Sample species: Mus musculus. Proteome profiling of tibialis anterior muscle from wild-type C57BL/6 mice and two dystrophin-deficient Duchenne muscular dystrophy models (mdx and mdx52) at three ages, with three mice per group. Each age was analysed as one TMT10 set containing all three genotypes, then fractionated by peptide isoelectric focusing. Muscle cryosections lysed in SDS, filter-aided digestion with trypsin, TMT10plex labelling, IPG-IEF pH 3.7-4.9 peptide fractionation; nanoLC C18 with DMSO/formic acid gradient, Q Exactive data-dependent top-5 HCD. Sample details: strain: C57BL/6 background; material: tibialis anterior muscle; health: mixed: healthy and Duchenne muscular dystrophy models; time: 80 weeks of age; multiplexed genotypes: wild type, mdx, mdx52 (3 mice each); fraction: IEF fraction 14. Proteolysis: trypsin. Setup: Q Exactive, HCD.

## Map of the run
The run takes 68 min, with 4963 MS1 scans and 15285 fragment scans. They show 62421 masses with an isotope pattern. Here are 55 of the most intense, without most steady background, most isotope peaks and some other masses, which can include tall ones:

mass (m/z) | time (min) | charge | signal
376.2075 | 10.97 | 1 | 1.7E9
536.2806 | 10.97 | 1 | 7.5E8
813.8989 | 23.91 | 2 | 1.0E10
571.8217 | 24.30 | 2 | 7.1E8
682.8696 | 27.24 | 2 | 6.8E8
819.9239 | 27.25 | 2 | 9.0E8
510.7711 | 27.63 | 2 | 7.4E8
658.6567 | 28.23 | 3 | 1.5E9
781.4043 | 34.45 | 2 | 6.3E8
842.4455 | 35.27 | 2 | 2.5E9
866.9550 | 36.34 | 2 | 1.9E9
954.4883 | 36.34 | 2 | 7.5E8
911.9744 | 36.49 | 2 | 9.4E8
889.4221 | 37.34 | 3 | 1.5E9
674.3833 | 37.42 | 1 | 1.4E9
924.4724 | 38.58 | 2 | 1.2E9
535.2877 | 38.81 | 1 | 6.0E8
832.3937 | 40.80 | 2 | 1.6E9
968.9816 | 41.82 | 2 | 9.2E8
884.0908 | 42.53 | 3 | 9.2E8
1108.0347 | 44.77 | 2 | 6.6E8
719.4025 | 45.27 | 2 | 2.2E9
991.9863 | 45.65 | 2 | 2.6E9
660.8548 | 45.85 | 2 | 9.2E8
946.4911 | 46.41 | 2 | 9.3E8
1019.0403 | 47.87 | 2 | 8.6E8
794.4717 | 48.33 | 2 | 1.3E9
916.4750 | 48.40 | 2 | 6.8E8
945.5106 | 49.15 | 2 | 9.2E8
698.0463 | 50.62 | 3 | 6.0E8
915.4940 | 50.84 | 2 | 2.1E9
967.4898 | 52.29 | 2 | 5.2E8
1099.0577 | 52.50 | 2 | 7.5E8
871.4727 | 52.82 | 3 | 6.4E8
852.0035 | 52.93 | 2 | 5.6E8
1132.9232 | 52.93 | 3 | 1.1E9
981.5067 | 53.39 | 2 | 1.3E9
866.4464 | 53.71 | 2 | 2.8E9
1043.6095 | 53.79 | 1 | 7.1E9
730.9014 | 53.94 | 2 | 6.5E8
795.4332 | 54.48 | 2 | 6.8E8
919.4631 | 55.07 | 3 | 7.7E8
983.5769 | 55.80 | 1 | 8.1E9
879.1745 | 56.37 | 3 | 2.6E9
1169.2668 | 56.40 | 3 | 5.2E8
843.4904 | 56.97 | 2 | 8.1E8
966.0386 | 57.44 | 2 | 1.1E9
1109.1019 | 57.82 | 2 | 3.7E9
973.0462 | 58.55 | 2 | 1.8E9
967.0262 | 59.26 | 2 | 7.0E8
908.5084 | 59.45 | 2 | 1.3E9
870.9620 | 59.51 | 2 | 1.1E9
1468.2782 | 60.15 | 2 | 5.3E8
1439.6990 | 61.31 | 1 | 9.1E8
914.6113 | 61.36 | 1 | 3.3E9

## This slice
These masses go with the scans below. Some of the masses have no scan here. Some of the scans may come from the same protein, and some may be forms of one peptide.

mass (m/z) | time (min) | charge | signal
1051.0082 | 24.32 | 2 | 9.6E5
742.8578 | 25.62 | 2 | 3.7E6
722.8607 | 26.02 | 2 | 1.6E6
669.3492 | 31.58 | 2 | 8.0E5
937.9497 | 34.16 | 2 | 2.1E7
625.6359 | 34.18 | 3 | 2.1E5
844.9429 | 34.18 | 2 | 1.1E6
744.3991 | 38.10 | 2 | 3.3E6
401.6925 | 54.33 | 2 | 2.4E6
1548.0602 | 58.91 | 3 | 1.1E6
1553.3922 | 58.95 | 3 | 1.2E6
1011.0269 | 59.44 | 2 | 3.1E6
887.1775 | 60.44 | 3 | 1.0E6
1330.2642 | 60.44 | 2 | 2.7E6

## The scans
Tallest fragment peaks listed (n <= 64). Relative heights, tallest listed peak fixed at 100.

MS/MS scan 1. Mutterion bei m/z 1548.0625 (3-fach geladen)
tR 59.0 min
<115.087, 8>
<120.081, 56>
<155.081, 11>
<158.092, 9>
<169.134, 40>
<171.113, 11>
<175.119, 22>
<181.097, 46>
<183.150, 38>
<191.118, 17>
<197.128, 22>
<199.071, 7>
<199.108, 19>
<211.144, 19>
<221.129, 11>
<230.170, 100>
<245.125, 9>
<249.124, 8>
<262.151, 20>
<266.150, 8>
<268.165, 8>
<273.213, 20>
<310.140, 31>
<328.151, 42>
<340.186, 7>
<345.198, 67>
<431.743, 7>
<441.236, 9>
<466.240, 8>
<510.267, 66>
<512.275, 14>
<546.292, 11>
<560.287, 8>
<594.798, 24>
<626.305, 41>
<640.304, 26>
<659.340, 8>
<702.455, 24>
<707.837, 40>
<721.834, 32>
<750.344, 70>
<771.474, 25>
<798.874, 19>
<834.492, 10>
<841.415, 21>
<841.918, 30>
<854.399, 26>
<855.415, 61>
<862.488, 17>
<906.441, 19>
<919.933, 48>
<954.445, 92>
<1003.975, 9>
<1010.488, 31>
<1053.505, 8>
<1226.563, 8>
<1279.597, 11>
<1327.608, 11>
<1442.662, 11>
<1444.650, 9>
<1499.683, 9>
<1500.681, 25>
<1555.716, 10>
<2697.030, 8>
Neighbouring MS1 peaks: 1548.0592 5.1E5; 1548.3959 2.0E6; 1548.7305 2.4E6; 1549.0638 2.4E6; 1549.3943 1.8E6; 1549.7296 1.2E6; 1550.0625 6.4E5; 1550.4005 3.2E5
Suggested sequence: (+229.16)-DK(+229.16)C(+57.02)PC(+57.02)C(+57.02)YGPLEC(+57.02)P(+15.99)VFPTELAFALDTSEGVTQDTFSR
ID confidence: doubtful
Other possibilities: (+229.16)-DK(+229.16)C(+57.02)PC(+57.02)C(+57.02)YGPLEC(+57.02)PVFP(+15.99)TELAFALDTSEGVTQDTFSR - doubtful
Protein: Collagen alpha-3(VI) chain (Col6a3, E9PWQ3), if the peptide is right
What each peak is, taking the likeliest candidate:
<115.087, 8> <unassigned>
<120.081, 56> <immonium F>
<155.081, 11> <internal-GP>
<158.092, 9> <y1-NH3>
<169.134, 40> <unassigned>
<171.113, 11> <internal-PT-CO>
<175.119, 22> <y1>
<181.097, 46> <internal-PT-H2O>
<183.150, 38> <internal-PL-CO>
<191.118, 17> <unassigned>
<197.128, 22> <unassigned>
<199.071, 7> <unassigned>
<199.108, 19> <internal-PT>
<211.144, 19> <internal-PL>
<221.129, 11> <internal-TF-CO>
<230.170, 100> <whole tag>
<245.125, 9> <y2-NH3>
<249.124, 8> <internal-TF>
<262.151, 20> <y2>
<266.150, 8> <unassigned>
<268.165, 8> <internal-GPL>
<273.213, 20> <unassigned>
<310.140, 31> <internal-PTE-H2O>
<328.151, 42> <internal-PTE>
<340.186, 7> <internal-PLE>
<345.198, 67> <b1>
<431.743, 7> <b3++>
<441.236, 9> <internal-PTEL>
<466.240, 8> <unassigned>
<510.267, 66> <y4>
<512.275, 14> <unassigned>
<546.292, 11> <unassigned>
<560.287, 8> <b5++>
<594.798, 24> <unassigned>
<626.305, 41> <unassigned>
<640.304, 26> <b6++>
<659.340, 8> <internal-PTELAF>
<702.455, 24> <b2>
<707.837, 40> <unassigned>
<721.834, 32> <b7++>
<750.344, 70> <b8++>
<771.474, 25> <unassigned>
<798.874, 19> <b9++>
<834.492, 10> <a3>
<841.415, 21> <unassigned>
<841.918, 30> <unassigned>
<854.399, 26> <y7>
<855.415, 61> <b10++>
<862.488, 17> <b3>
<906.441, 19> <unassigned>
<919.933, 48> <b11++>
<954.445, 92> <unassigned>
<1003.975, 9> <unassigned>
<1010.488, 31> <y9>
<1053.505, 8> <unassigned>
<1226.563, 8> <y11>
<1279.597, 11> <b6>
<1327.608, 11> <y12>
<1442.662, 11> <b7>
<1444.650, 9> <unassigned>
<1499.683, 9> <b8>
<1500.681, 25> <unassigned>
<1555.716, 10> <y14>
<2697.030, 8> <unassigned>

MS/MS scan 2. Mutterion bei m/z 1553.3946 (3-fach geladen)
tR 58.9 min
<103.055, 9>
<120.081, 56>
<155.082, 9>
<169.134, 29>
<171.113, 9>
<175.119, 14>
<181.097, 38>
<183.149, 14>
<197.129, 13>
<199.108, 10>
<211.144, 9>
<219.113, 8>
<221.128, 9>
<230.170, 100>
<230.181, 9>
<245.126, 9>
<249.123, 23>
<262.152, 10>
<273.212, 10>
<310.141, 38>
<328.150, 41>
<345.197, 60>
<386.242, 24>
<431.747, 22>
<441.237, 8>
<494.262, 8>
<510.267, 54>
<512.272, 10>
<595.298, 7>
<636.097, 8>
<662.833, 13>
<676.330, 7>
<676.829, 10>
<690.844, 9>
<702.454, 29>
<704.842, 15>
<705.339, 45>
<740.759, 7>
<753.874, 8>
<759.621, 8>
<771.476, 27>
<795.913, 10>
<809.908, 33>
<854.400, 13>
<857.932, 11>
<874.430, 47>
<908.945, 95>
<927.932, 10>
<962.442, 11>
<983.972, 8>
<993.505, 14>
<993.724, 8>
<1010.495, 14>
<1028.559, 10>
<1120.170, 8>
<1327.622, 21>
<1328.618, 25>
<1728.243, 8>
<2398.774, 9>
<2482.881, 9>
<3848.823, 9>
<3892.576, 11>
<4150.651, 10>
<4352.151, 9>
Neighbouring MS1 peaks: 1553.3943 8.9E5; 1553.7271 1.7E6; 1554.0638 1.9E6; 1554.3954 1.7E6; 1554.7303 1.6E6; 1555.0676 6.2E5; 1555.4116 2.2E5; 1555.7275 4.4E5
Suggested sequence: (+229.16)-DK(+229.16)C(+57.02)P(+15.99)C(+57.02)C(+57.02)YGPLEC(+57.02)P(+15.99)VFPTELAFALDTSEGVTQDTFSR
ID confidence: doubtful
Other possibilities: (+229.16)-DK(+229.16)C(+57.02)P(+15.99)C(+57.02)C(+57.02)YGPLEC(+57.02)PVFP(+15.99)TELAFALDTSEGVTQDTFSR - doubtful; (+229.16)-DK(+229.16)C(+57.02)PC(+57.02)C(+57.02)YGP(+15.99)LEC(+57.02)PVFP(+15.99)TELAFALDTSEGVTQDTFSR - doubtful; (+229.16)-DK(+229.16)C(+57.02)PC(+57.02)C(+57.02)YGP(+15.99)LEC(+57.02)P(+15.99)VFPTELAFALDTSEGVTQDTFSR - doubtful
Protein: Collagen alpha-3(VI) chain (Col6a3, E9PWQ3), if the peptide is right
What each peak is, taking the likeliest candidate:
<103.055, 9> <unassigned>
<120.081, 56> <immonium F>
<155.082, 9> <unassigned>
<169.134, 29> <unassigned>
<171.113, 9> <unassigned>
<175.119, 14> <y1>
<181.097, 38> <unassigned>
<183.149, 14> <unassigned>
<197.129, 13> <unassigned>
<199.108, 10> <unassigned>
<211.144, 9> <unassigned>
<219.113, 8> <unassigned>
<221.128, 9> <unassigned>
<230.170, 100> <whole tag>
<230.181, 9> <unassigned>
<245.126, 9> <y2-NH3>
<249.123, 23> <unassigned>
<262.152, 10> <y2>
<273.212, 10> <unassigned>
<310.141, 38> <internal-PTE-H2O>
<328.150, 41> <internal-PTE>
<345.197, 60> <b1>
<386.242, 24> <unassigned>
<431.747, 22> <b3++>
<441.237, 8> <internal-PTEL>
<494.262, 8> <unassigned>
<510.267, 54> <y4>
<512.272, 10> <internal-PTELA>
<595.298, 7> <unassigned>
<636.097, 8> <unassigned>
<662.833, 13> <unassigned>
<676.330, 7> <unassigned>
<676.829, 10> <unassigned>
<690.844, 9> <unassigned>
<702.454, 29> <b2>
<704.842, 15> <unassigned>
<705.339, 45> <unassigned>
<740.759, 7> <unassigned>
<753.874, 8> <unassigned>
<759.621, 8> <unassigned>
<771.476, 27> <unassigned>
<795.913, 10> <unassigned>
<809.908, 33> <unassigned>
<854.400, 13> <y7>
<857.932, 11> <unassigned>
<874.430, 47> <unassigned>
<908.945, 95> <unassigned>
<927.932, 10> <b11++>
<962.442, 11> <unassigned>
<983.972, 8> <unassigned>
<993.505, 14> <unassigned>
<993.724, 8> <unassigned>
<1010.495, 14> <y9>
<1028.559, 10> <unassigned>
<1120.170, 8> <unassigned>
<1327.622, 21> <y12>
<1328.618, 25> <y12 iso1>
<1728.243, 8> <unassigned>
<2398.774, 9> <unassigned>
<2482.881, 9> <unassigned>
<3848.823, 9> <unassigned>
<3892.576, 11> <unassigned>
<4150.651, 10> <unassigned>
<4352.151, 9> <unassigned>

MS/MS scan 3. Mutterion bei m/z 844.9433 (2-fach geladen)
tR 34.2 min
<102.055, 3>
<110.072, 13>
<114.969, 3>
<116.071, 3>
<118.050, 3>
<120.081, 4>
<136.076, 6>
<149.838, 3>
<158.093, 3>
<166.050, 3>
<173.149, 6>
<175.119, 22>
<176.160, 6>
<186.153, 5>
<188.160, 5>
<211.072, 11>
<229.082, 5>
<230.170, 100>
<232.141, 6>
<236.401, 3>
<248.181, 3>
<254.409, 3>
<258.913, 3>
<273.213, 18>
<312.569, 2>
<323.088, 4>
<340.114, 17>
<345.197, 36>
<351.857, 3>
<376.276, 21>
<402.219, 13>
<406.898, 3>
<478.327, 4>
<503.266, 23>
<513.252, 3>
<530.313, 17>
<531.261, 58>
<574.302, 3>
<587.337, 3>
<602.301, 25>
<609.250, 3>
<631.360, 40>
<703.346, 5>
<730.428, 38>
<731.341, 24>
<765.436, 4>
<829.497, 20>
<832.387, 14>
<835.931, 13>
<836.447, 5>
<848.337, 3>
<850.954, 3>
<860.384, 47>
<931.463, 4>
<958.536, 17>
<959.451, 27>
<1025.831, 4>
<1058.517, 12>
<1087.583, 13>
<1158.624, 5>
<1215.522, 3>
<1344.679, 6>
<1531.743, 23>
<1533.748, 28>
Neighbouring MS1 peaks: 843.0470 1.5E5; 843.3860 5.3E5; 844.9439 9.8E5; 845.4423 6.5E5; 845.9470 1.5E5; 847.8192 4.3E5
Suggested sequence: (+229.16)-DGEAEEVVTN(-17.03)GK(+229.16)
ID confidence: leaning
Protein: Protein-arginine deiminase type-2 (Padi2, Q08642), if the peptide is right
What each peak is:
<102.055, 3> <immonium E>
<110.072, 13> <unassigned>
<114.969, 3> <unassigned>
<116.071, 3> <unassigned>
<118.050, 3> <unassigned>
<120.081, 4> <unassigned>
<136.076, 6> <unassigned>
<149.838, 3> <unassigned>
<158.093, 3> <unassigned>
<166.050, 3> <unassigned>
<173.149, 6> <unassigned>
<175.119, 22> <unassigned>
<176.160, 6> <unassigned>
<186.153, 5> <unassigned>
<188.160, 5> <unassigned>
<211.072, 11> <unassigned>
<229.082, 5> <unassigned>
<230.170, 100> <whole tag>
<232.141, 6> <unassigned>
<236.401, 3> <unassigned>
<248.181, 3> <unassigned>
<254.409, 3> <unassigned>
<258.913, 3> <unassigned>
<273.213, 18> <unassigned>
<312.569, 2> <unassigned>
<323.088, 4> <unassigned>
<340.114, 17> <unassigned>
<345.197, 36> <b1>
<351.857, 3> <unassigned>
<376.276, 21> <y1>
<402.219, 13> <b2>
<406.898, 3> <unassigned>
<478.327, 4> <unassigned>
<503.266, 23> <a3>
<513.252, 3> <b3-H2O>
<530.313, 17> <y3>
<531.261, 58> <b3>
<574.302, 3> <a4>
<587.337, 3> <unassigned>
<602.301, 25> <b4>
<609.250, 3> <unassigned>
<631.360, 40> <y4>
<703.346, 5> <a5>
<730.428, 38> <y5>
<731.341, 24> <b5>
<765.436, 4> <unassigned>
<829.497, 20> <y6>
<832.387, 14> <a6>
<835.931, 13> <parent-H2O++>
<836.447, 5> <unassigned>
<848.337, 3> <unassigned>
<850.954, 3> <unassigned>
<860.384, 47> <b6>
<931.463, 4> <a7>
<958.536, 17> <y7>
<959.451, 27> <b7>
<1025.831, 4> <unassigned>
<1058.517, 12> <b8>
<1087.583, 13> <y8>
<1158.624, 5> <y9>
<1215.522, 3> <unassigned>
<1344.679, 6> <y11>
<1531.743, 23> <unassigned>
<1533.748, 28> <unassigned>

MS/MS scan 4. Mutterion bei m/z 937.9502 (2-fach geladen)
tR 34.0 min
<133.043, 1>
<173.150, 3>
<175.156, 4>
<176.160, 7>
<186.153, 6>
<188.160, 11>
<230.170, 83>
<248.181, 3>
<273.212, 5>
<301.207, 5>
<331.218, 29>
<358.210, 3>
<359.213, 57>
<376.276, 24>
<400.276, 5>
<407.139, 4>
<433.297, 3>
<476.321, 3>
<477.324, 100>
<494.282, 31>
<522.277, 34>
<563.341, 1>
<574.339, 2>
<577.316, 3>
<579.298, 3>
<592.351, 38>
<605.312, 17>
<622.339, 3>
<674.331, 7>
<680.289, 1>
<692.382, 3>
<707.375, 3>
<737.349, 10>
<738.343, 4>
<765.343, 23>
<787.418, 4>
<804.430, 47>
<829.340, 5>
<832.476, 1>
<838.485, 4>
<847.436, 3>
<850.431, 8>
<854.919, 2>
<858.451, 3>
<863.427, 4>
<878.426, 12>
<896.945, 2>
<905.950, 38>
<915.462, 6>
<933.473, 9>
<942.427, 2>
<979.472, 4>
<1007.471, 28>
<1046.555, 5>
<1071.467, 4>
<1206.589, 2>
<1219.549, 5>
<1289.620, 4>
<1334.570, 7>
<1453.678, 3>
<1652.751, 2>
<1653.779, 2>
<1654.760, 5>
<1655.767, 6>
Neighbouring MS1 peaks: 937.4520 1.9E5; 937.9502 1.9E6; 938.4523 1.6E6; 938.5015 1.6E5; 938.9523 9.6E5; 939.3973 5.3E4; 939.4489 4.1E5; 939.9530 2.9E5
Suggested sequence: (+229.16)-EYM(+15.99)C(+57.02)IEPDDTK(+229.16)
ID confidence: confident
Protein: Isoform 3 of Titin (Ttn, A2ASS6-3) (or a close relative)
What each peak is:
<133.043, 1> <immonium C(cam)>
<173.150, 3> <unassigned>
<175.156, 4> <unassigned>
<176.160, 7> <unassigned>
<186.153, 6> <unassigned>
<188.160, 11> <unassigned>
<230.170, 83> <whole tag>
<248.181, 3> <unassigned>
<273.212, 5> <unassigned>
<301.207, 5> <unassigned>
<331.218, 29> <a1>
<358.210, 3> <unassigned>
<359.213, 57> <b1>
<376.276, 24> <y1>
<400.276, 5> <unassigned>
<407.139, 4> <unassigned>
<433.297, 3> <unassigned>
<476.321, 3> <unassigned>
<477.324, 100> <y2>
<494.282, 31> <a2>
<522.277, 34> <b2>
<563.341, 1> <unassigned>
<574.339, 2> <y3-H2O>
<577.316, 3> <unassigned>
<579.298, 3> <unassigned>
<592.351, 38> <y3>
<605.312, 17> <b3-CH4SO>
<622.339, 3> <unassigned>
<674.331, 7> <unassigned>
<680.289, 1> <unassigned>
<692.382, 3> <unassigned>
<707.375, 3> <y4>
<737.349, 10> <unassigned>
<738.343, 4> <unassigned>
<765.343, 23> <b4-CH4SO>
<787.418, 4> <unassigned>
<804.430, 47> <y5>
<829.340, 5> <b4>
<832.476, 1> <unassigned>
<838.485, 4> <unassigned>
<847.436, 3> <unassigned>
<850.431, 8> <unassigned>
<854.919, 2> <unassigned>
<858.451, 3> <unassigned>
<863.427, 4> <unassigned>
<878.426, 12> <b5-CH4SO>
<896.945, 2> <unassigned>
<905.950, 38> <parent-CH4SO++>
<915.462, 6> <y6-H2O>
<933.473, 9> <y6>
<942.427, 2> <b5>
<979.472, 4> <unassigned>
<1007.471, 28> <b6-CH4SO>
<1046.555, 5> <y7>
<1071.467, 4> <b6>
<1206.589, 2> <y8>
<1219.549, 5> <b8-CH4SO>
<1289.620, 4> <y9-CH4SO>
<1334.570, 7> <b9-CH4SO>
<1453.678, 3> <unassigned>
<1652.751, 2> <unassigned>
<1653.779, 2> <unassigned>
<1654.760, 5> <unassigned>
<1655.767, 6> <unassigned>

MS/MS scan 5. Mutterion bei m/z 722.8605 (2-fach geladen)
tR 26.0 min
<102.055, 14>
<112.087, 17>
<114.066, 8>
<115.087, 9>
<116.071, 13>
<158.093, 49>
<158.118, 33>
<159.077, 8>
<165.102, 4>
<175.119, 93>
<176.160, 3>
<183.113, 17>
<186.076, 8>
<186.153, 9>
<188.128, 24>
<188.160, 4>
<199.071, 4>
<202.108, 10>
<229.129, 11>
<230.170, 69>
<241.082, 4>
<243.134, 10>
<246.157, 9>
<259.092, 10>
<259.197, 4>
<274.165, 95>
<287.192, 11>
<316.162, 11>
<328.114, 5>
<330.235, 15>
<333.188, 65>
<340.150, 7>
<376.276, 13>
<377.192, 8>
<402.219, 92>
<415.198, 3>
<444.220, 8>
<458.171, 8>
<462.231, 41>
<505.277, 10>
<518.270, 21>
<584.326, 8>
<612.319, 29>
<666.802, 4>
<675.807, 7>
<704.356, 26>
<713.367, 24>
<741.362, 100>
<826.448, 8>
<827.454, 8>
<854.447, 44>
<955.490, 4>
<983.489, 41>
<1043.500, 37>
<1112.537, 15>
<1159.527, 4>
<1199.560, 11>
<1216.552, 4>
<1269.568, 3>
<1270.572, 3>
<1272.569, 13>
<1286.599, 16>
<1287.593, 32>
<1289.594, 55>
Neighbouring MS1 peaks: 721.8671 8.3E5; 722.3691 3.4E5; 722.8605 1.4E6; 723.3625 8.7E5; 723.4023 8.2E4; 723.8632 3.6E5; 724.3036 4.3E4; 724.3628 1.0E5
Suggested sequence: (+229.16)-GDK(+229.16)GETGER with a calcium ion in place of two protons (+37.947 Da) (unlocalised)
ID confidence: fairly confident
Protein: Collagen alpha-1(III) chain (Col3a1, P08121)
What each peak is:
<102.055, 14> <immonium E>
<112.087, 17> <immonium R-NH3>
<114.066, 8> <unassigned>
<115.087, 9> <unassigned>
<116.071, 13> <unassigned>
<158.093, 49> <y1-NH3>
<158.118, 33> <unassigned>
<159.077, 8> <unassigned>
<165.102, 4> <unassigned>
<175.119, 93> <y1>
<176.160, 3> <unassigned>
<183.113, 17> <unassigned>
<186.076, 8> <unassigned>
<186.153, 9> <unassigned>
<188.128, 24> <unassigned>
<188.160, 4> <unassigned>
<199.071, 4> <unassigned>
<202.108, 10> <unassigned>
<229.129, 11> <unassigned>
<230.170, 69> <whole tag>
<241.082, 4> <unassigned>
<243.134, 10> <unassigned>
<246.157, 9> <unassigned>
<259.092, 10> <unassigned>
<259.197, 4> <a1>
<274.165, 95> <unassigned>
<287.192, 11> <b1>
<316.162, 11> <unassigned>
<328.114, 5> <unassigned>
<330.235, 15> <unassigned>
<333.188, 65> <unassigned>
<340.150, 7> <unassigned>
<376.276, 13> <unassigned>
<377.192, 8> <unassigned>
<402.219, 92> <b2>
<415.198, 3> <unassigned>
<444.220, 8> <y4-H2O>
<458.171, 8> <unassigned>
<462.231, 41> <y4>
<505.277, 10> <unassigned>
<518.270, 21> <unassigned>
<584.326, 8> <unassigned>
<612.319, 29> <unassigned>
<666.802, 4> <unassigned>
<675.807, 7> <unassigned>
<704.356, 26> <unassigned>
<713.367, 24> <unassigned>
<741.362, 100> <unassigned>
<826.448, 8> <unassigned>
<827.454, 8> <unassigned>
<854.447, 44> <unassigned>
<955.490, 4> <a5>
<983.489, 41> <b5>
<1043.500, 37> <y7>
<1112.537, 15> <unassigned>
<1159.527, 4> <unassigned>
<1199.560, 11> <unassigned>
<1216.552, 4> <unassigned>
<1269.568, 3> <unassigned>
<1270.572, 3> <unassigned>
<1272.569, 13> <unassigned>
<1286.599, 16> <unassigned>
<1287.593, 32> <unassigned>
<1289.594, 55> <unassigned>

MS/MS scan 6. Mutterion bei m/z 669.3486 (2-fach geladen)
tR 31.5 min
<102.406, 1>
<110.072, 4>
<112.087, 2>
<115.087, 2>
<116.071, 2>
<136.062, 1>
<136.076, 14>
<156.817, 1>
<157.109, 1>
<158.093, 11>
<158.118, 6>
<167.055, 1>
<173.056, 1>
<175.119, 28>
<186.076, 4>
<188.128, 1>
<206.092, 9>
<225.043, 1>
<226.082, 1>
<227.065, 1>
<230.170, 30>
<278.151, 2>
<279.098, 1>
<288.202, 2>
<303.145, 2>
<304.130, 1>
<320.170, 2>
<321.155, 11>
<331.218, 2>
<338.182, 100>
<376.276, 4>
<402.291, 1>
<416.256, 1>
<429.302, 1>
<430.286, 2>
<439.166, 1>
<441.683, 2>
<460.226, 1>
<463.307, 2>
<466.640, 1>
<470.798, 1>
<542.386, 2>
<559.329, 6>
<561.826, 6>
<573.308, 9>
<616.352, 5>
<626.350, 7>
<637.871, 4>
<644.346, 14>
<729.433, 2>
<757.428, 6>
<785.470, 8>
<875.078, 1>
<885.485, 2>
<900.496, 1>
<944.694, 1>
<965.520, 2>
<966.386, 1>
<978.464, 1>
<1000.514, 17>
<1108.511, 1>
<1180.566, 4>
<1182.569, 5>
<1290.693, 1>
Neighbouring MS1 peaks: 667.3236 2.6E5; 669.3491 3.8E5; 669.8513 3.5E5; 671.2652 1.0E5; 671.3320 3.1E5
Suggested sequence: (+229.16)-DK(+100.02)ALQDYR
ID confidence: fairly confident
Protein: 26S proteasome regulatory subunit 10B (Psmc6, P62334)
What each peak is:
<102.406, 1> <unassigned>
<110.072, 4> <unassigned>
<112.087, 2> <immonium R-NH3>
<115.087, 2> <unassigned>
<116.071, 2> <unassigned>
<136.062, 1> <unassigned>
<136.076, 14> <immonium Y>
<156.817, 1> <unassigned>
<157.109, 1> <y1-H2O>
<158.093, 11> <y1-NH3>
<158.118, 6> <unassigned>
<167.055, 1> <unassigned>
<173.056, 1> <unassigned>
<175.119, 28> <y1>
<186.076, 4> <unassigned>
<188.128, 1> <unassigned>
<206.092, 9> <unassigned>
<225.043, 1> <unassigned>
<226.082, 1> <unassigned>
<227.065, 1> <unassigned>
<230.170, 30> <whole tag>
<278.151, 2> <unassigned>
<279.098, 1> <internal-DY>
<288.202, 2> <unassigned>
<303.145, 2> <unassigned>
<304.130, 1> <unassigned>
<320.170, 2> <y2-H2O>
<321.155, 11> <y2-NH3>
<331.218, 2> <unassigned>
<338.182, 100> <y2>
<376.276, 4> <unassigned>
<402.291, 1> <unassigned>
<416.256, 1> <unassigned>
<429.302, 1> <unassigned>
<430.286, 2> <unassigned>
<439.166, 1> <unassigned>
<441.683, 2> <unassigned>
<460.226, 1> <unassigned>
<463.307, 2> <unassigned>
<466.640, 1> <unassigned>
<470.798, 1> <unassigned>
<542.386, 2> <unassigned>
<559.329, 6> <unassigned>
<561.826, 6> <unassigned>
<573.308, 9> <b2>
<616.352, 5> <a3>
<626.350, 7> <unassigned>
<637.871, 4> <unassigned>
<644.346, 14> <b3>
<729.433, 2> <a4>
<757.428, 6> <b4>
<785.470, 8> <unassigned>
<875.078, 1> <unassigned>
<885.485, 2> <b5>
<900.496, 1> <unassigned>
<944.694, 1> <unassigned>
<965.520, 2> <unassigned>
<966.386, 1> <unassigned>
<978.464, 1> <unassigned>
<1000.514, 17> <b6>
<1108.511, 1> <unassigned>
<1180.566, 4> <unassigned>
<1182.569, 5> <unassigned>
<1290.693, 1> <unassigned>

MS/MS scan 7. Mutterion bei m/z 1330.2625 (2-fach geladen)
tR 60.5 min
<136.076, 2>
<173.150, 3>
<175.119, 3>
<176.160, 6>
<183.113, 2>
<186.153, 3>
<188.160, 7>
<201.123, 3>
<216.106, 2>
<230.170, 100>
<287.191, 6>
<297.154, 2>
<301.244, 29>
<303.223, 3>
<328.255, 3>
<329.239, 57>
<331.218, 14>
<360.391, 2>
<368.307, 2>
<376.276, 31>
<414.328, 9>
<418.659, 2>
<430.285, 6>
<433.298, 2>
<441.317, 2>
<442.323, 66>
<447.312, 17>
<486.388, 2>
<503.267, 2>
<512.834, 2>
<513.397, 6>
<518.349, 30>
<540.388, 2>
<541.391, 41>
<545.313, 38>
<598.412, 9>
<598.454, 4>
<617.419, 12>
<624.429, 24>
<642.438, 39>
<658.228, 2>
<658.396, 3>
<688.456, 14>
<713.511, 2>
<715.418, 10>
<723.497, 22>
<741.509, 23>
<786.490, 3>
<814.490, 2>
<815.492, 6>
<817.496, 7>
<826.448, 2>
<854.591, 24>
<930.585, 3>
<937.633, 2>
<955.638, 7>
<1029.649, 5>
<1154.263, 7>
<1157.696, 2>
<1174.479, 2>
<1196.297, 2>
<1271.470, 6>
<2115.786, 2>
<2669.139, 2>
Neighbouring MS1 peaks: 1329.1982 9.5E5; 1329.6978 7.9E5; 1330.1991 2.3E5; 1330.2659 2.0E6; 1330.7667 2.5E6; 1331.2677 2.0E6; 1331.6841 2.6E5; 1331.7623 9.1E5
Suggested sequence: (+229.16)-VLVTVLTSDQTEDVLEAVAAK(+229.16)
ID confidence: confident
Protein: Sorting nexin-17 (Snx17, Q8BVL3)
What each peak is:
<136.076, 2> <unassigned>
<173.150, 3> <unassigned>
<175.119, 3> <unassigned>
<176.160, 6> <unassigned>
<183.113, 2> <internal-VT-H2O>
<186.153, 3> <unassigned>
<188.160, 7> <unassigned>
<201.123, 3> <internal-VT>
<216.106, 2> <unassigned>
<230.170, 100> <whole tag>
<287.191, 6> <unassigned>
<297.154, 2> <unassigned>
<301.244, 29> <a1>
<303.223, 3> <unassigned>
<328.255, 3> <unassigned>
<329.239, 57> <b1>
<331.218, 14> <unassigned>
<360.391, 2> <unassigned>
<368.307, 2> <unassigned>
<376.276, 31> <y1>
<414.328, 9> <a2>
<418.659, 2> <unassigned>
<430.285, 6> <y2-NH3>
<433.298, 2> <unassigned>
<441.317, 2> <unassigned>
<442.323, 66> <b2>
<447.312, 17> <y2>
<486.388, 2> <unassigned>
<503.267, 2> <unassigned>
<512.834, 2> <unassigned>
<513.397, 6> <a3>
<518.349, 30> <y3>
<540.388, 2> <unassigned>
<541.391, 41> <b3>
<545.313, 38> <unassigned>
<598.412, 9> <unassigned>
<598.454, 4> <unassigned>
<617.419, 12> <y4>
<624.429, 24> <b4-H2O>
<642.438, 39> <b4>
<658.228, 2> <unassigned>
<658.396, 3> <unassigned>
<688.456, 14> <y5>
<713.511, 2> <a5>
<715.418, 10> <unassigned>
<723.497, 22> <b5-H2O>
<741.509, 23> <b5>
<786.490, 3> <unassigned>
<814.490, 2> <unassigned>
<815.492, 6> <unassigned>
<817.496, 7> <y6>
<826.448, 2> <unassigned>
<854.591, 24> <b6>
<930.585, 3> <y7>
<937.633, 2> <b7-H2O>
<955.638, 7> <b7>
<1029.649, 5> <y8>
<1154.263, 7> <unassigned>
<1157.696, 2> <b9>
<1174.479, 2> <unassigned>
<1196.297, 2> <unassigned>
<1271.470, 6> <unassigned>
<2115.786, 2> <unassigned>
<2669.139, 2> <unassigned>

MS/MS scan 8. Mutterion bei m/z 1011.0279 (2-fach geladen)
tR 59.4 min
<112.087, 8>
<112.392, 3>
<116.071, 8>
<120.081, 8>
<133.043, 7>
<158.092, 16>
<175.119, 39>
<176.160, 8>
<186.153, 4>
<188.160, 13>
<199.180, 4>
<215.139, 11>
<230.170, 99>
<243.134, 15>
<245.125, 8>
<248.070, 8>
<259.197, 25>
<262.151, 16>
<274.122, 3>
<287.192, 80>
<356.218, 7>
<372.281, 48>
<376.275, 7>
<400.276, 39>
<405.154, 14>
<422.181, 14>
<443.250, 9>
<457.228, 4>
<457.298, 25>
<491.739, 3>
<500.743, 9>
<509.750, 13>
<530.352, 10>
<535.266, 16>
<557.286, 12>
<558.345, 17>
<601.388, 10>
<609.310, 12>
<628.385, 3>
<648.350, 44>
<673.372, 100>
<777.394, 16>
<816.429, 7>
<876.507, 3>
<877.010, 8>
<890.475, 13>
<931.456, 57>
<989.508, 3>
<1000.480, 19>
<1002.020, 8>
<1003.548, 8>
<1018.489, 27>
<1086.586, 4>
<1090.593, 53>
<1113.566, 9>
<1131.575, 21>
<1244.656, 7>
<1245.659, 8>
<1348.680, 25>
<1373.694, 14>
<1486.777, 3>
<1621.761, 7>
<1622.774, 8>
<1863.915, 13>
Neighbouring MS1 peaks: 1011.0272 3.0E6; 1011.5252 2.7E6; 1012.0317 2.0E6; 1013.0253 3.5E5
Suggested sequence: (+229.16)-GLGTDE(+14.02)DSLIEIIC(+57.02)SR
ID confidence: fairly confident
Protein: Annexin A2 (Anxa2, P07356)
What each peak is:
<112.087, 8> <immonium R-NH3>
<112.392, 3> <unassigned>
<116.071, 8> <unassigned>
<120.081, 8> <unassigned>
<133.043, 7> <immonium C(cam)>
<158.092, 16> <y1-NH3>
<175.119, 39> <y1>
<176.160, 8> <unassigned>
<186.153, 4> <unassigned>
<188.160, 13> <unassigned>
<199.180, 4> <unassigned>
<215.139, 11> <internal-IE-CO>
<230.170, 99> <whole tag>
<243.134, 15> <internal-IE>
<245.125, 8> <y2-NH3>
<248.070, 8> <internal-C(+57.02)S>
<259.197, 25> <a1>
<262.151, 16> <y2>
<274.122, 3> <internal-IC(+57.02)>
<287.192, 80> <b1>
<356.218, 7> <internal-LIE>
<372.281, 48> <a2>
<376.275, 7> <unassigned>
<400.276, 39> <b2>
<405.154, 14> <y3-NH3>
<422.181, 14> <y3>
<443.250, 9> <internal-SLIE>
<457.228, 4> <unassigned>
<457.298, 25> <b3>
<491.739, 3> <unassigned>
<500.743, 9> <unassigned>
<509.750, 13> <unassigned>
<530.352, 10> <a4>
<535.266, 16> <y4>
<557.286, 12> <unassigned>
<558.345, 17> <b4>
<601.388, 10> <unassigned>
<609.310, 12> <unassigned>
<628.385, 3> <unassigned>
<648.350, 44> <y5>
<673.372, 100> <b5>
<777.394, 16> <y6>
<816.429, 7> <b6>
<876.507, 3> <unassigned>
<877.010, 8> <unassigned>
<890.475, 13> <y7>
<931.456, 57> <b7>
<989.508, 3> <unassigned>
<1000.480, 19> <b8-H2O>
<1002.020, 8> <parent-H2O++>
<1003.548, 8> <unassigned>
<1018.489, 27> <b8>
<1086.586, 4> <unassigned>
<1090.593, 53> <y9>
<1113.566, 9> <b9-H2O>
<1131.575, 21> <b9>
<1244.656, 7> <b10>
<1245.659, 8> <b10 iso1>
<1348.680, 25> <y11>
<1373.694, 14> <b11>
<1486.777, 3> <b12>
<1621.761, 7> <y14>
<1622.774, 8> <y14 iso1>
<1863.915, 13> <unassigned>

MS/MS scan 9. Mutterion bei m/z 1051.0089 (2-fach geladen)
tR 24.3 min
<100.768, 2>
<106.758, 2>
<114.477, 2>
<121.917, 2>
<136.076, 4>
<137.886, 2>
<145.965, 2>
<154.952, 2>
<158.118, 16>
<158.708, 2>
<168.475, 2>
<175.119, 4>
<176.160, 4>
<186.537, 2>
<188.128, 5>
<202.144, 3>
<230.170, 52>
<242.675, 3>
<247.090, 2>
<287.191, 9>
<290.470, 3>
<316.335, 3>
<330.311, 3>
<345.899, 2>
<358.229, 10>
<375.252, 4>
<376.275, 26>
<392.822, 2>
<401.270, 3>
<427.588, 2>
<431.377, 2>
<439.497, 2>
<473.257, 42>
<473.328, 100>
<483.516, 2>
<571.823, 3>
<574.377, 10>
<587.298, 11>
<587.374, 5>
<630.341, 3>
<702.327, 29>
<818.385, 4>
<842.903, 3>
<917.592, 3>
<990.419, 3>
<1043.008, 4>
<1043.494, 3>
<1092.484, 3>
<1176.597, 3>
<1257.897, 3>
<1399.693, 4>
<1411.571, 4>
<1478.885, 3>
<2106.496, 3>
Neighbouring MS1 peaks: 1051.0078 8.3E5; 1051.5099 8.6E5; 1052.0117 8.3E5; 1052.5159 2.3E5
Suggested sequence: (+229.16)-GADNDGSGSESGYTTPK(+229.16)
ID confidence: confident
Protein: FMR1-interacting protein NUFIP2 (Nufip2, Q5F2E7)
What each peak is:
<100.768, 2> <unassigned>
<106.758, 2> <unassigned>
<114.477, 2> <unassigned>
<121.917, 2> <unassigned>
<136.076, 4> <immonium Y>
<137.886, 2> <unassigned>
<145.965, 2> <unassigned>
<154.952, 2> <unassigned>
<158.118, 16> <unassigned>
<158.708, 2> <unassigned>
<168.475, 2> <unassigned>
<175.119, 4> <unassigned>
<176.160, 4> <unassigned>
<186.537, 2> <unassigned>
<188.128, 5> <unassigned>
<202.144, 3> <unassigned>
<230.170, 52> <whole tag>
<242.675, 3> <unassigned>
<247.090, 2> <unassigned>
<287.191, 9> <b1>
<290.470, 3> <unassigned>
<316.335, 3> <unassigned>
<330.311, 3> <unassigned>
<345.899, 2> <unassigned>
<358.229, 10> <b2>
<375.252, 4> <unassigned>
<376.275, 26> <y1>
<392.822, 2> <unassigned>
<401.270, 3> <unassigned>
<427.588, 2> <unassigned>
<431.377, 2> <unassigned>
<439.497, 2> <unassigned>
<473.257, 42> <b3>
<473.328, 100> <y2>
<483.516, 2> <unassigned>
<571.823, 3> <unassigned>
<574.377, 10> <y3>
<587.298, 11> <b4>
<587.374, 5> <unassigned>
<630.341, 3> <unassigned>
<702.327, 29> <b5>
<818.385, 4> <unassigned>
<842.903, 3> <unassigned>
<917.592, 3> <unassigned>
<990.419, 3> <unassigned>
<1043.008, 4> <unassigned>
<1043.494, 3> <unassigned>
<1092.484, 3> <unassigned>
<1176.597, 3> <unassigned>
<1257.897, 3> <unassigned>
<1399.693, 4> <y12>
<1411.571, 4> <unassigned>
<1478.885, 3> <unassigned>
<2106.496, 3> <unassigned>

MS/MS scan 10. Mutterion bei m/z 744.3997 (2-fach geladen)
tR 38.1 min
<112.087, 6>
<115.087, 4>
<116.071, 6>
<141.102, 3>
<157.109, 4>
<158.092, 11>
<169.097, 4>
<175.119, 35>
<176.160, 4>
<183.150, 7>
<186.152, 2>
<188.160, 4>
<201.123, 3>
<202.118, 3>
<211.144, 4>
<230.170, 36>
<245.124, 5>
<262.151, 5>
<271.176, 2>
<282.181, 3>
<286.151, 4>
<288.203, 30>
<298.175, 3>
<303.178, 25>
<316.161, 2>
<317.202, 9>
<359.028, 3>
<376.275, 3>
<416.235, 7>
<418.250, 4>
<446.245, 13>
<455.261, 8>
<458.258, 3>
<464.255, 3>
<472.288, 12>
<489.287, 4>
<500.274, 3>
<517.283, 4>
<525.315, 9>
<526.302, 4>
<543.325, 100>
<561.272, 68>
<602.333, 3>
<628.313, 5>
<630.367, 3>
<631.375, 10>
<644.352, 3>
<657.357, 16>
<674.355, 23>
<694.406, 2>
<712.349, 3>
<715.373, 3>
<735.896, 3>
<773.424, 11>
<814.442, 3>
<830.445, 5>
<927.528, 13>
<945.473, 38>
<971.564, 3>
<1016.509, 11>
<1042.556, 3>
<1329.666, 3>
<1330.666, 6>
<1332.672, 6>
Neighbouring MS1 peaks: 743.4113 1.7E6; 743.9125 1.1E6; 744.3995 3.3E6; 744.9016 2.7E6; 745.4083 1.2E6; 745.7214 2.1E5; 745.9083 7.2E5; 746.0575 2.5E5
Suggested sequence: (+229.16)-SEDIVGDAPLSR
ID confidence: confident
Protein: Isoform 3 of Titin (Ttn, A2ASS6-3)
What each peak is:
<112.087, 6> <immonium R-NH3>
<115.087, 4> <unassigned>
<116.071, 6> <unassigned>
<141.102, 3> <internal-AP-CO>
<157.109, 4> <y1-H2O>
<158.092, 11> <y1-NH3>
<169.097, 4> <internal-AP>
<175.119, 35> <y1>
<176.160, 4> <unassigned>
<183.150, 7> <internal-PL-CO>
<186.152, 2> <unassigned>
<188.160, 4> <unassigned>
<201.123, 3> <internal-LS>
<202.118, 3> <unassigned>
<211.144, 4> <internal-PL>
<230.170, 36> <whole tag>
<245.124, 5> <y2-NH3>
<262.151, 5> <y2>
<271.176, 2> <unassigned>
<282.181, 3> <internal-APL>
<286.151, 4> <unassigned>
<288.203, 30> <unassigned>
<298.175, 3> <internal-PLS>
<303.178, 25> <unassigned>
<316.161, 2> <unassigned>
<317.202, 9> <b1>
<359.028, 3> <unassigned>
<376.275, 3> <unassigned>
<416.235, 7> <unassigned>
<418.250, 4> <a2>
<446.245, 13> <b2>
<455.261, 8> <y4-NH3>
<458.258, 3> <unassigned>
<464.255, 3> <unassigned>
<472.288, 12> <y4>
<489.287, 4> <unassigned>
<500.274, 3> <unassigned>
<517.283, 4> <unassigned>
<525.315, 9> <y5-H2O>
<526.302, 4> <y5-NH3>
<543.325, 100> <y5>
<561.272, 68> <b3>
<602.333, 3> <unassigned>
<628.313, 5> <unassigned>
<630.367, 3> <unassigned>
<631.375, 10> <unassigned>
<644.352, 3> <unassigned>
<657.357, 16> <unassigned>
<674.355, 23> <b4>
<694.406, 2> <unassigned>
<712.349, 3> <unassigned>
<715.373, 3> <y7>
<735.896, 3> <unassigned>
<773.424, 11> <b5>
<814.442, 3> <y8>
<830.445, 5> <b6>
<927.528, 13> <y9>
<945.473, 38> <b7>
<971.564, 3> <unassigned>
<1016.509, 11> <b8>
<1042.556, 3> <y10>
<1329.666, 3> <unassigned>
<1330.666, 6> <unassigned>
<1332.672, 6> <unassigned>

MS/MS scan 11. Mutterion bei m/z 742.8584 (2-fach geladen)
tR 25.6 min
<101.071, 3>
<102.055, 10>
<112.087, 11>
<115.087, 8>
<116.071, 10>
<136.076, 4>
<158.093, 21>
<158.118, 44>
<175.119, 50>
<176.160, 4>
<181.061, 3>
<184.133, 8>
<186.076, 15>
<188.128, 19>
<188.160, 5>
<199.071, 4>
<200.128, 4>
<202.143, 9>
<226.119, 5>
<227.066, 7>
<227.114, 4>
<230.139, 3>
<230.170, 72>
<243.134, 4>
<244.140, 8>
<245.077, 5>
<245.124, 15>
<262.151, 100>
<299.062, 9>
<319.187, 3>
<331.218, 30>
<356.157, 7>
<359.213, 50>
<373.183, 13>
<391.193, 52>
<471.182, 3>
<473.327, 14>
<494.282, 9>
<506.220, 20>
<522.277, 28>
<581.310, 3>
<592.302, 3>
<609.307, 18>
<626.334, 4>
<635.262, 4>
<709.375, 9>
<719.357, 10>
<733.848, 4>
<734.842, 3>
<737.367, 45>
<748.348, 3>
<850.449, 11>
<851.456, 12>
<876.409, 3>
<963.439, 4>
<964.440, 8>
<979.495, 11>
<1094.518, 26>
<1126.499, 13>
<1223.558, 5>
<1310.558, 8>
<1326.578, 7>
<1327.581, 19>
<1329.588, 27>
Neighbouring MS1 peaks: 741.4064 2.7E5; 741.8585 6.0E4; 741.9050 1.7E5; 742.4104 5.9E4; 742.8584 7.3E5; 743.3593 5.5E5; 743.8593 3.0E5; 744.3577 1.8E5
Suggested sequence: (+229.16)-EYSQLEN(+0.98)ESR
ID confidence: confident
Protein: Isoform 3 of Titin (Ttn, A2ASS6-3)
What each peak is:
<101.071, 3> <immonium Q>
<102.055, 10> <immonium E>
<112.087, 11> <immonium R-NH3>
<115.087, 8> <unassigned>
<116.071, 10> <unassigned>
<136.076, 4> <immonium Y>
<158.093, 21> <y1-NH3>
<158.118, 44> <unassigned>
<175.119, 50> <y1>
<176.160, 4> <unassigned>
<181.061, 3> <unassigned>
<184.133, 8> <unassigned>
<186.076, 15> <unassigned>
<188.128, 19> <unassigned>
<188.160, 5> <unassigned>
<199.071, 4> <unassigned>
<200.128, 4> <unassigned>
<202.143, 9> <unassigned>
<226.119, 5> <unassigned>
<227.066, 7> <internal-EN(+0.98)-H2O>
<227.114, 4> <unassigned>
<230.139, 3> <unassigned>
<230.170, 72> <whole tag>
<243.134, 4> <internal-LE>
<244.140, 8> <y2-H2O>
<245.077, 5> <internal-EN(+0.98)>
<245.124, 15> <y2-NH3>
<262.151, 100> <y2>
<299.062, 9> <unassigned>
<319.187, 3> <unassigned>
<331.218, 30> <a1>
<356.157, 7> <unassigned>
<359.213, 50> <b1>
<373.183, 13> <y3-H2O>
<391.193, 52> <y3>
<471.182, 3> <unassigned>
<473.327, 14> <unassigned>
<494.282, 9> <a2>
<506.220, 20> <y4>
<522.277, 28> <b2>
<581.310, 3> <a3>
<592.302, 3> <unassigned>
<609.307, 18> <b3>
<626.334, 4> <unassigned>
<635.262, 4> <y5>
<709.375, 9> <a4>
<719.357, 10> <b4-H2O>
<733.848, 4> <parent-H2O++>
<734.842, 3> <unassigned>
<737.367, 45> <b4>
<748.348, 3> <y6>
<850.449, 11> <b5>
<851.456, 12> <b5 iso1>
<876.409, 3> <y7>
<963.439, 4> <y8>
<964.440, 8> <unassigned>
<979.495, 11> <b6>
<1094.518, 26> <b7>
<1126.499, 13> <y9>
<1223.558, 5> <b8>
<1310.558, 8> <unassigned>
<1326.578, 7> <unassigned>
<1327.581, 19> <unassigned>
<1329.588, 27> <unassigned>

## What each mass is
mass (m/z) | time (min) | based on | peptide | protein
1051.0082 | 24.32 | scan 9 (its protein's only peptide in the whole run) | (+229.16)-GADNDGSGSESGYTTPK(+229.16) | Nufip2 (rests on one peptide)
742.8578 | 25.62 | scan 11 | (+229.16)-EYSQLEN(+0.98)ESR | Ttn
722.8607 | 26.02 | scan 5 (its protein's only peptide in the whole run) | (+229.16)-GDK(+229.16)GETGER, carrying a calcium ion in place of two protons (+37.947 Da) at an undetermined site | Col3a1 (rests on one peptide)
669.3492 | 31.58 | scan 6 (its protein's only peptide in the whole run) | (+229.16)-DK(+100.02)ALQDYR | Psmc6 (rests on one peptide)
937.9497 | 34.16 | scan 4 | (+229.16)-EYM(+15.99)C(+57.02)IEPDDTK(+229.16) | Ttn (or a close relative)
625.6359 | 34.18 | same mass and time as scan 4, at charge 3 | (+229.16)-EYM(+15.99)C(+57.02)IEPDDTK(+229.16) | Ttn (or a close relative)
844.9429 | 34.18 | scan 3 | (+229.16)-DGEAEEVVTN(-17.03)GK(+229.16) (uncertain) | Padi2, if the peptide is right
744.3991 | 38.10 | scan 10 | (+229.16)-SEDIVGDAPLSR | Ttn
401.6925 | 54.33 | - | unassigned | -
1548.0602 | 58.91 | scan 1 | (+229.16)-DK(+229.16)C(+57.02)PC(+57.02)C(+57.02)YGPLEC(+57.02)P(+15.99)VFPTELAFALDTSEGVTQDTFSR (only a guess) | Col6a3, if the peptide is right
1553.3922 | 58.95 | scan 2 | (+229.16)-DK(+229.16)C(+57.02)P(+15.99)C(+57.02)C(+57.02)YGPLEC(+57.02)P(+15.99)VFPTELAFALDTSEGVTQDTFSR (only a guess) | Col6a3, if the peptide is right
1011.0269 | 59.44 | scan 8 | (+229.16)-GLGTDE(+14.02)DSLIEIIC(+57.02)SR | Anxa2
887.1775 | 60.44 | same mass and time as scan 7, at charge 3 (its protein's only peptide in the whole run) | (+229.16)-VLVTVLTSDQTEDVLEAVAAK(+229.16) | Snx17 (rests on one peptide)
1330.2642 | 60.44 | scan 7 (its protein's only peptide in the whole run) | (+229.16)-VLVTVLTSDQTEDVLEAVAAK(+229.16) | Snx17 (rests on one peptide)

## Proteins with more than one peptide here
- Scans 4, 10 and 11: 3 peptides of Isoform 3 of Titin (Ttn, A2ASS6-3). These scans cover residues 3693-3704, 4211-4220 and 5320-5330 of its 5508 residues. 1 of the peptides could also come from a close relative.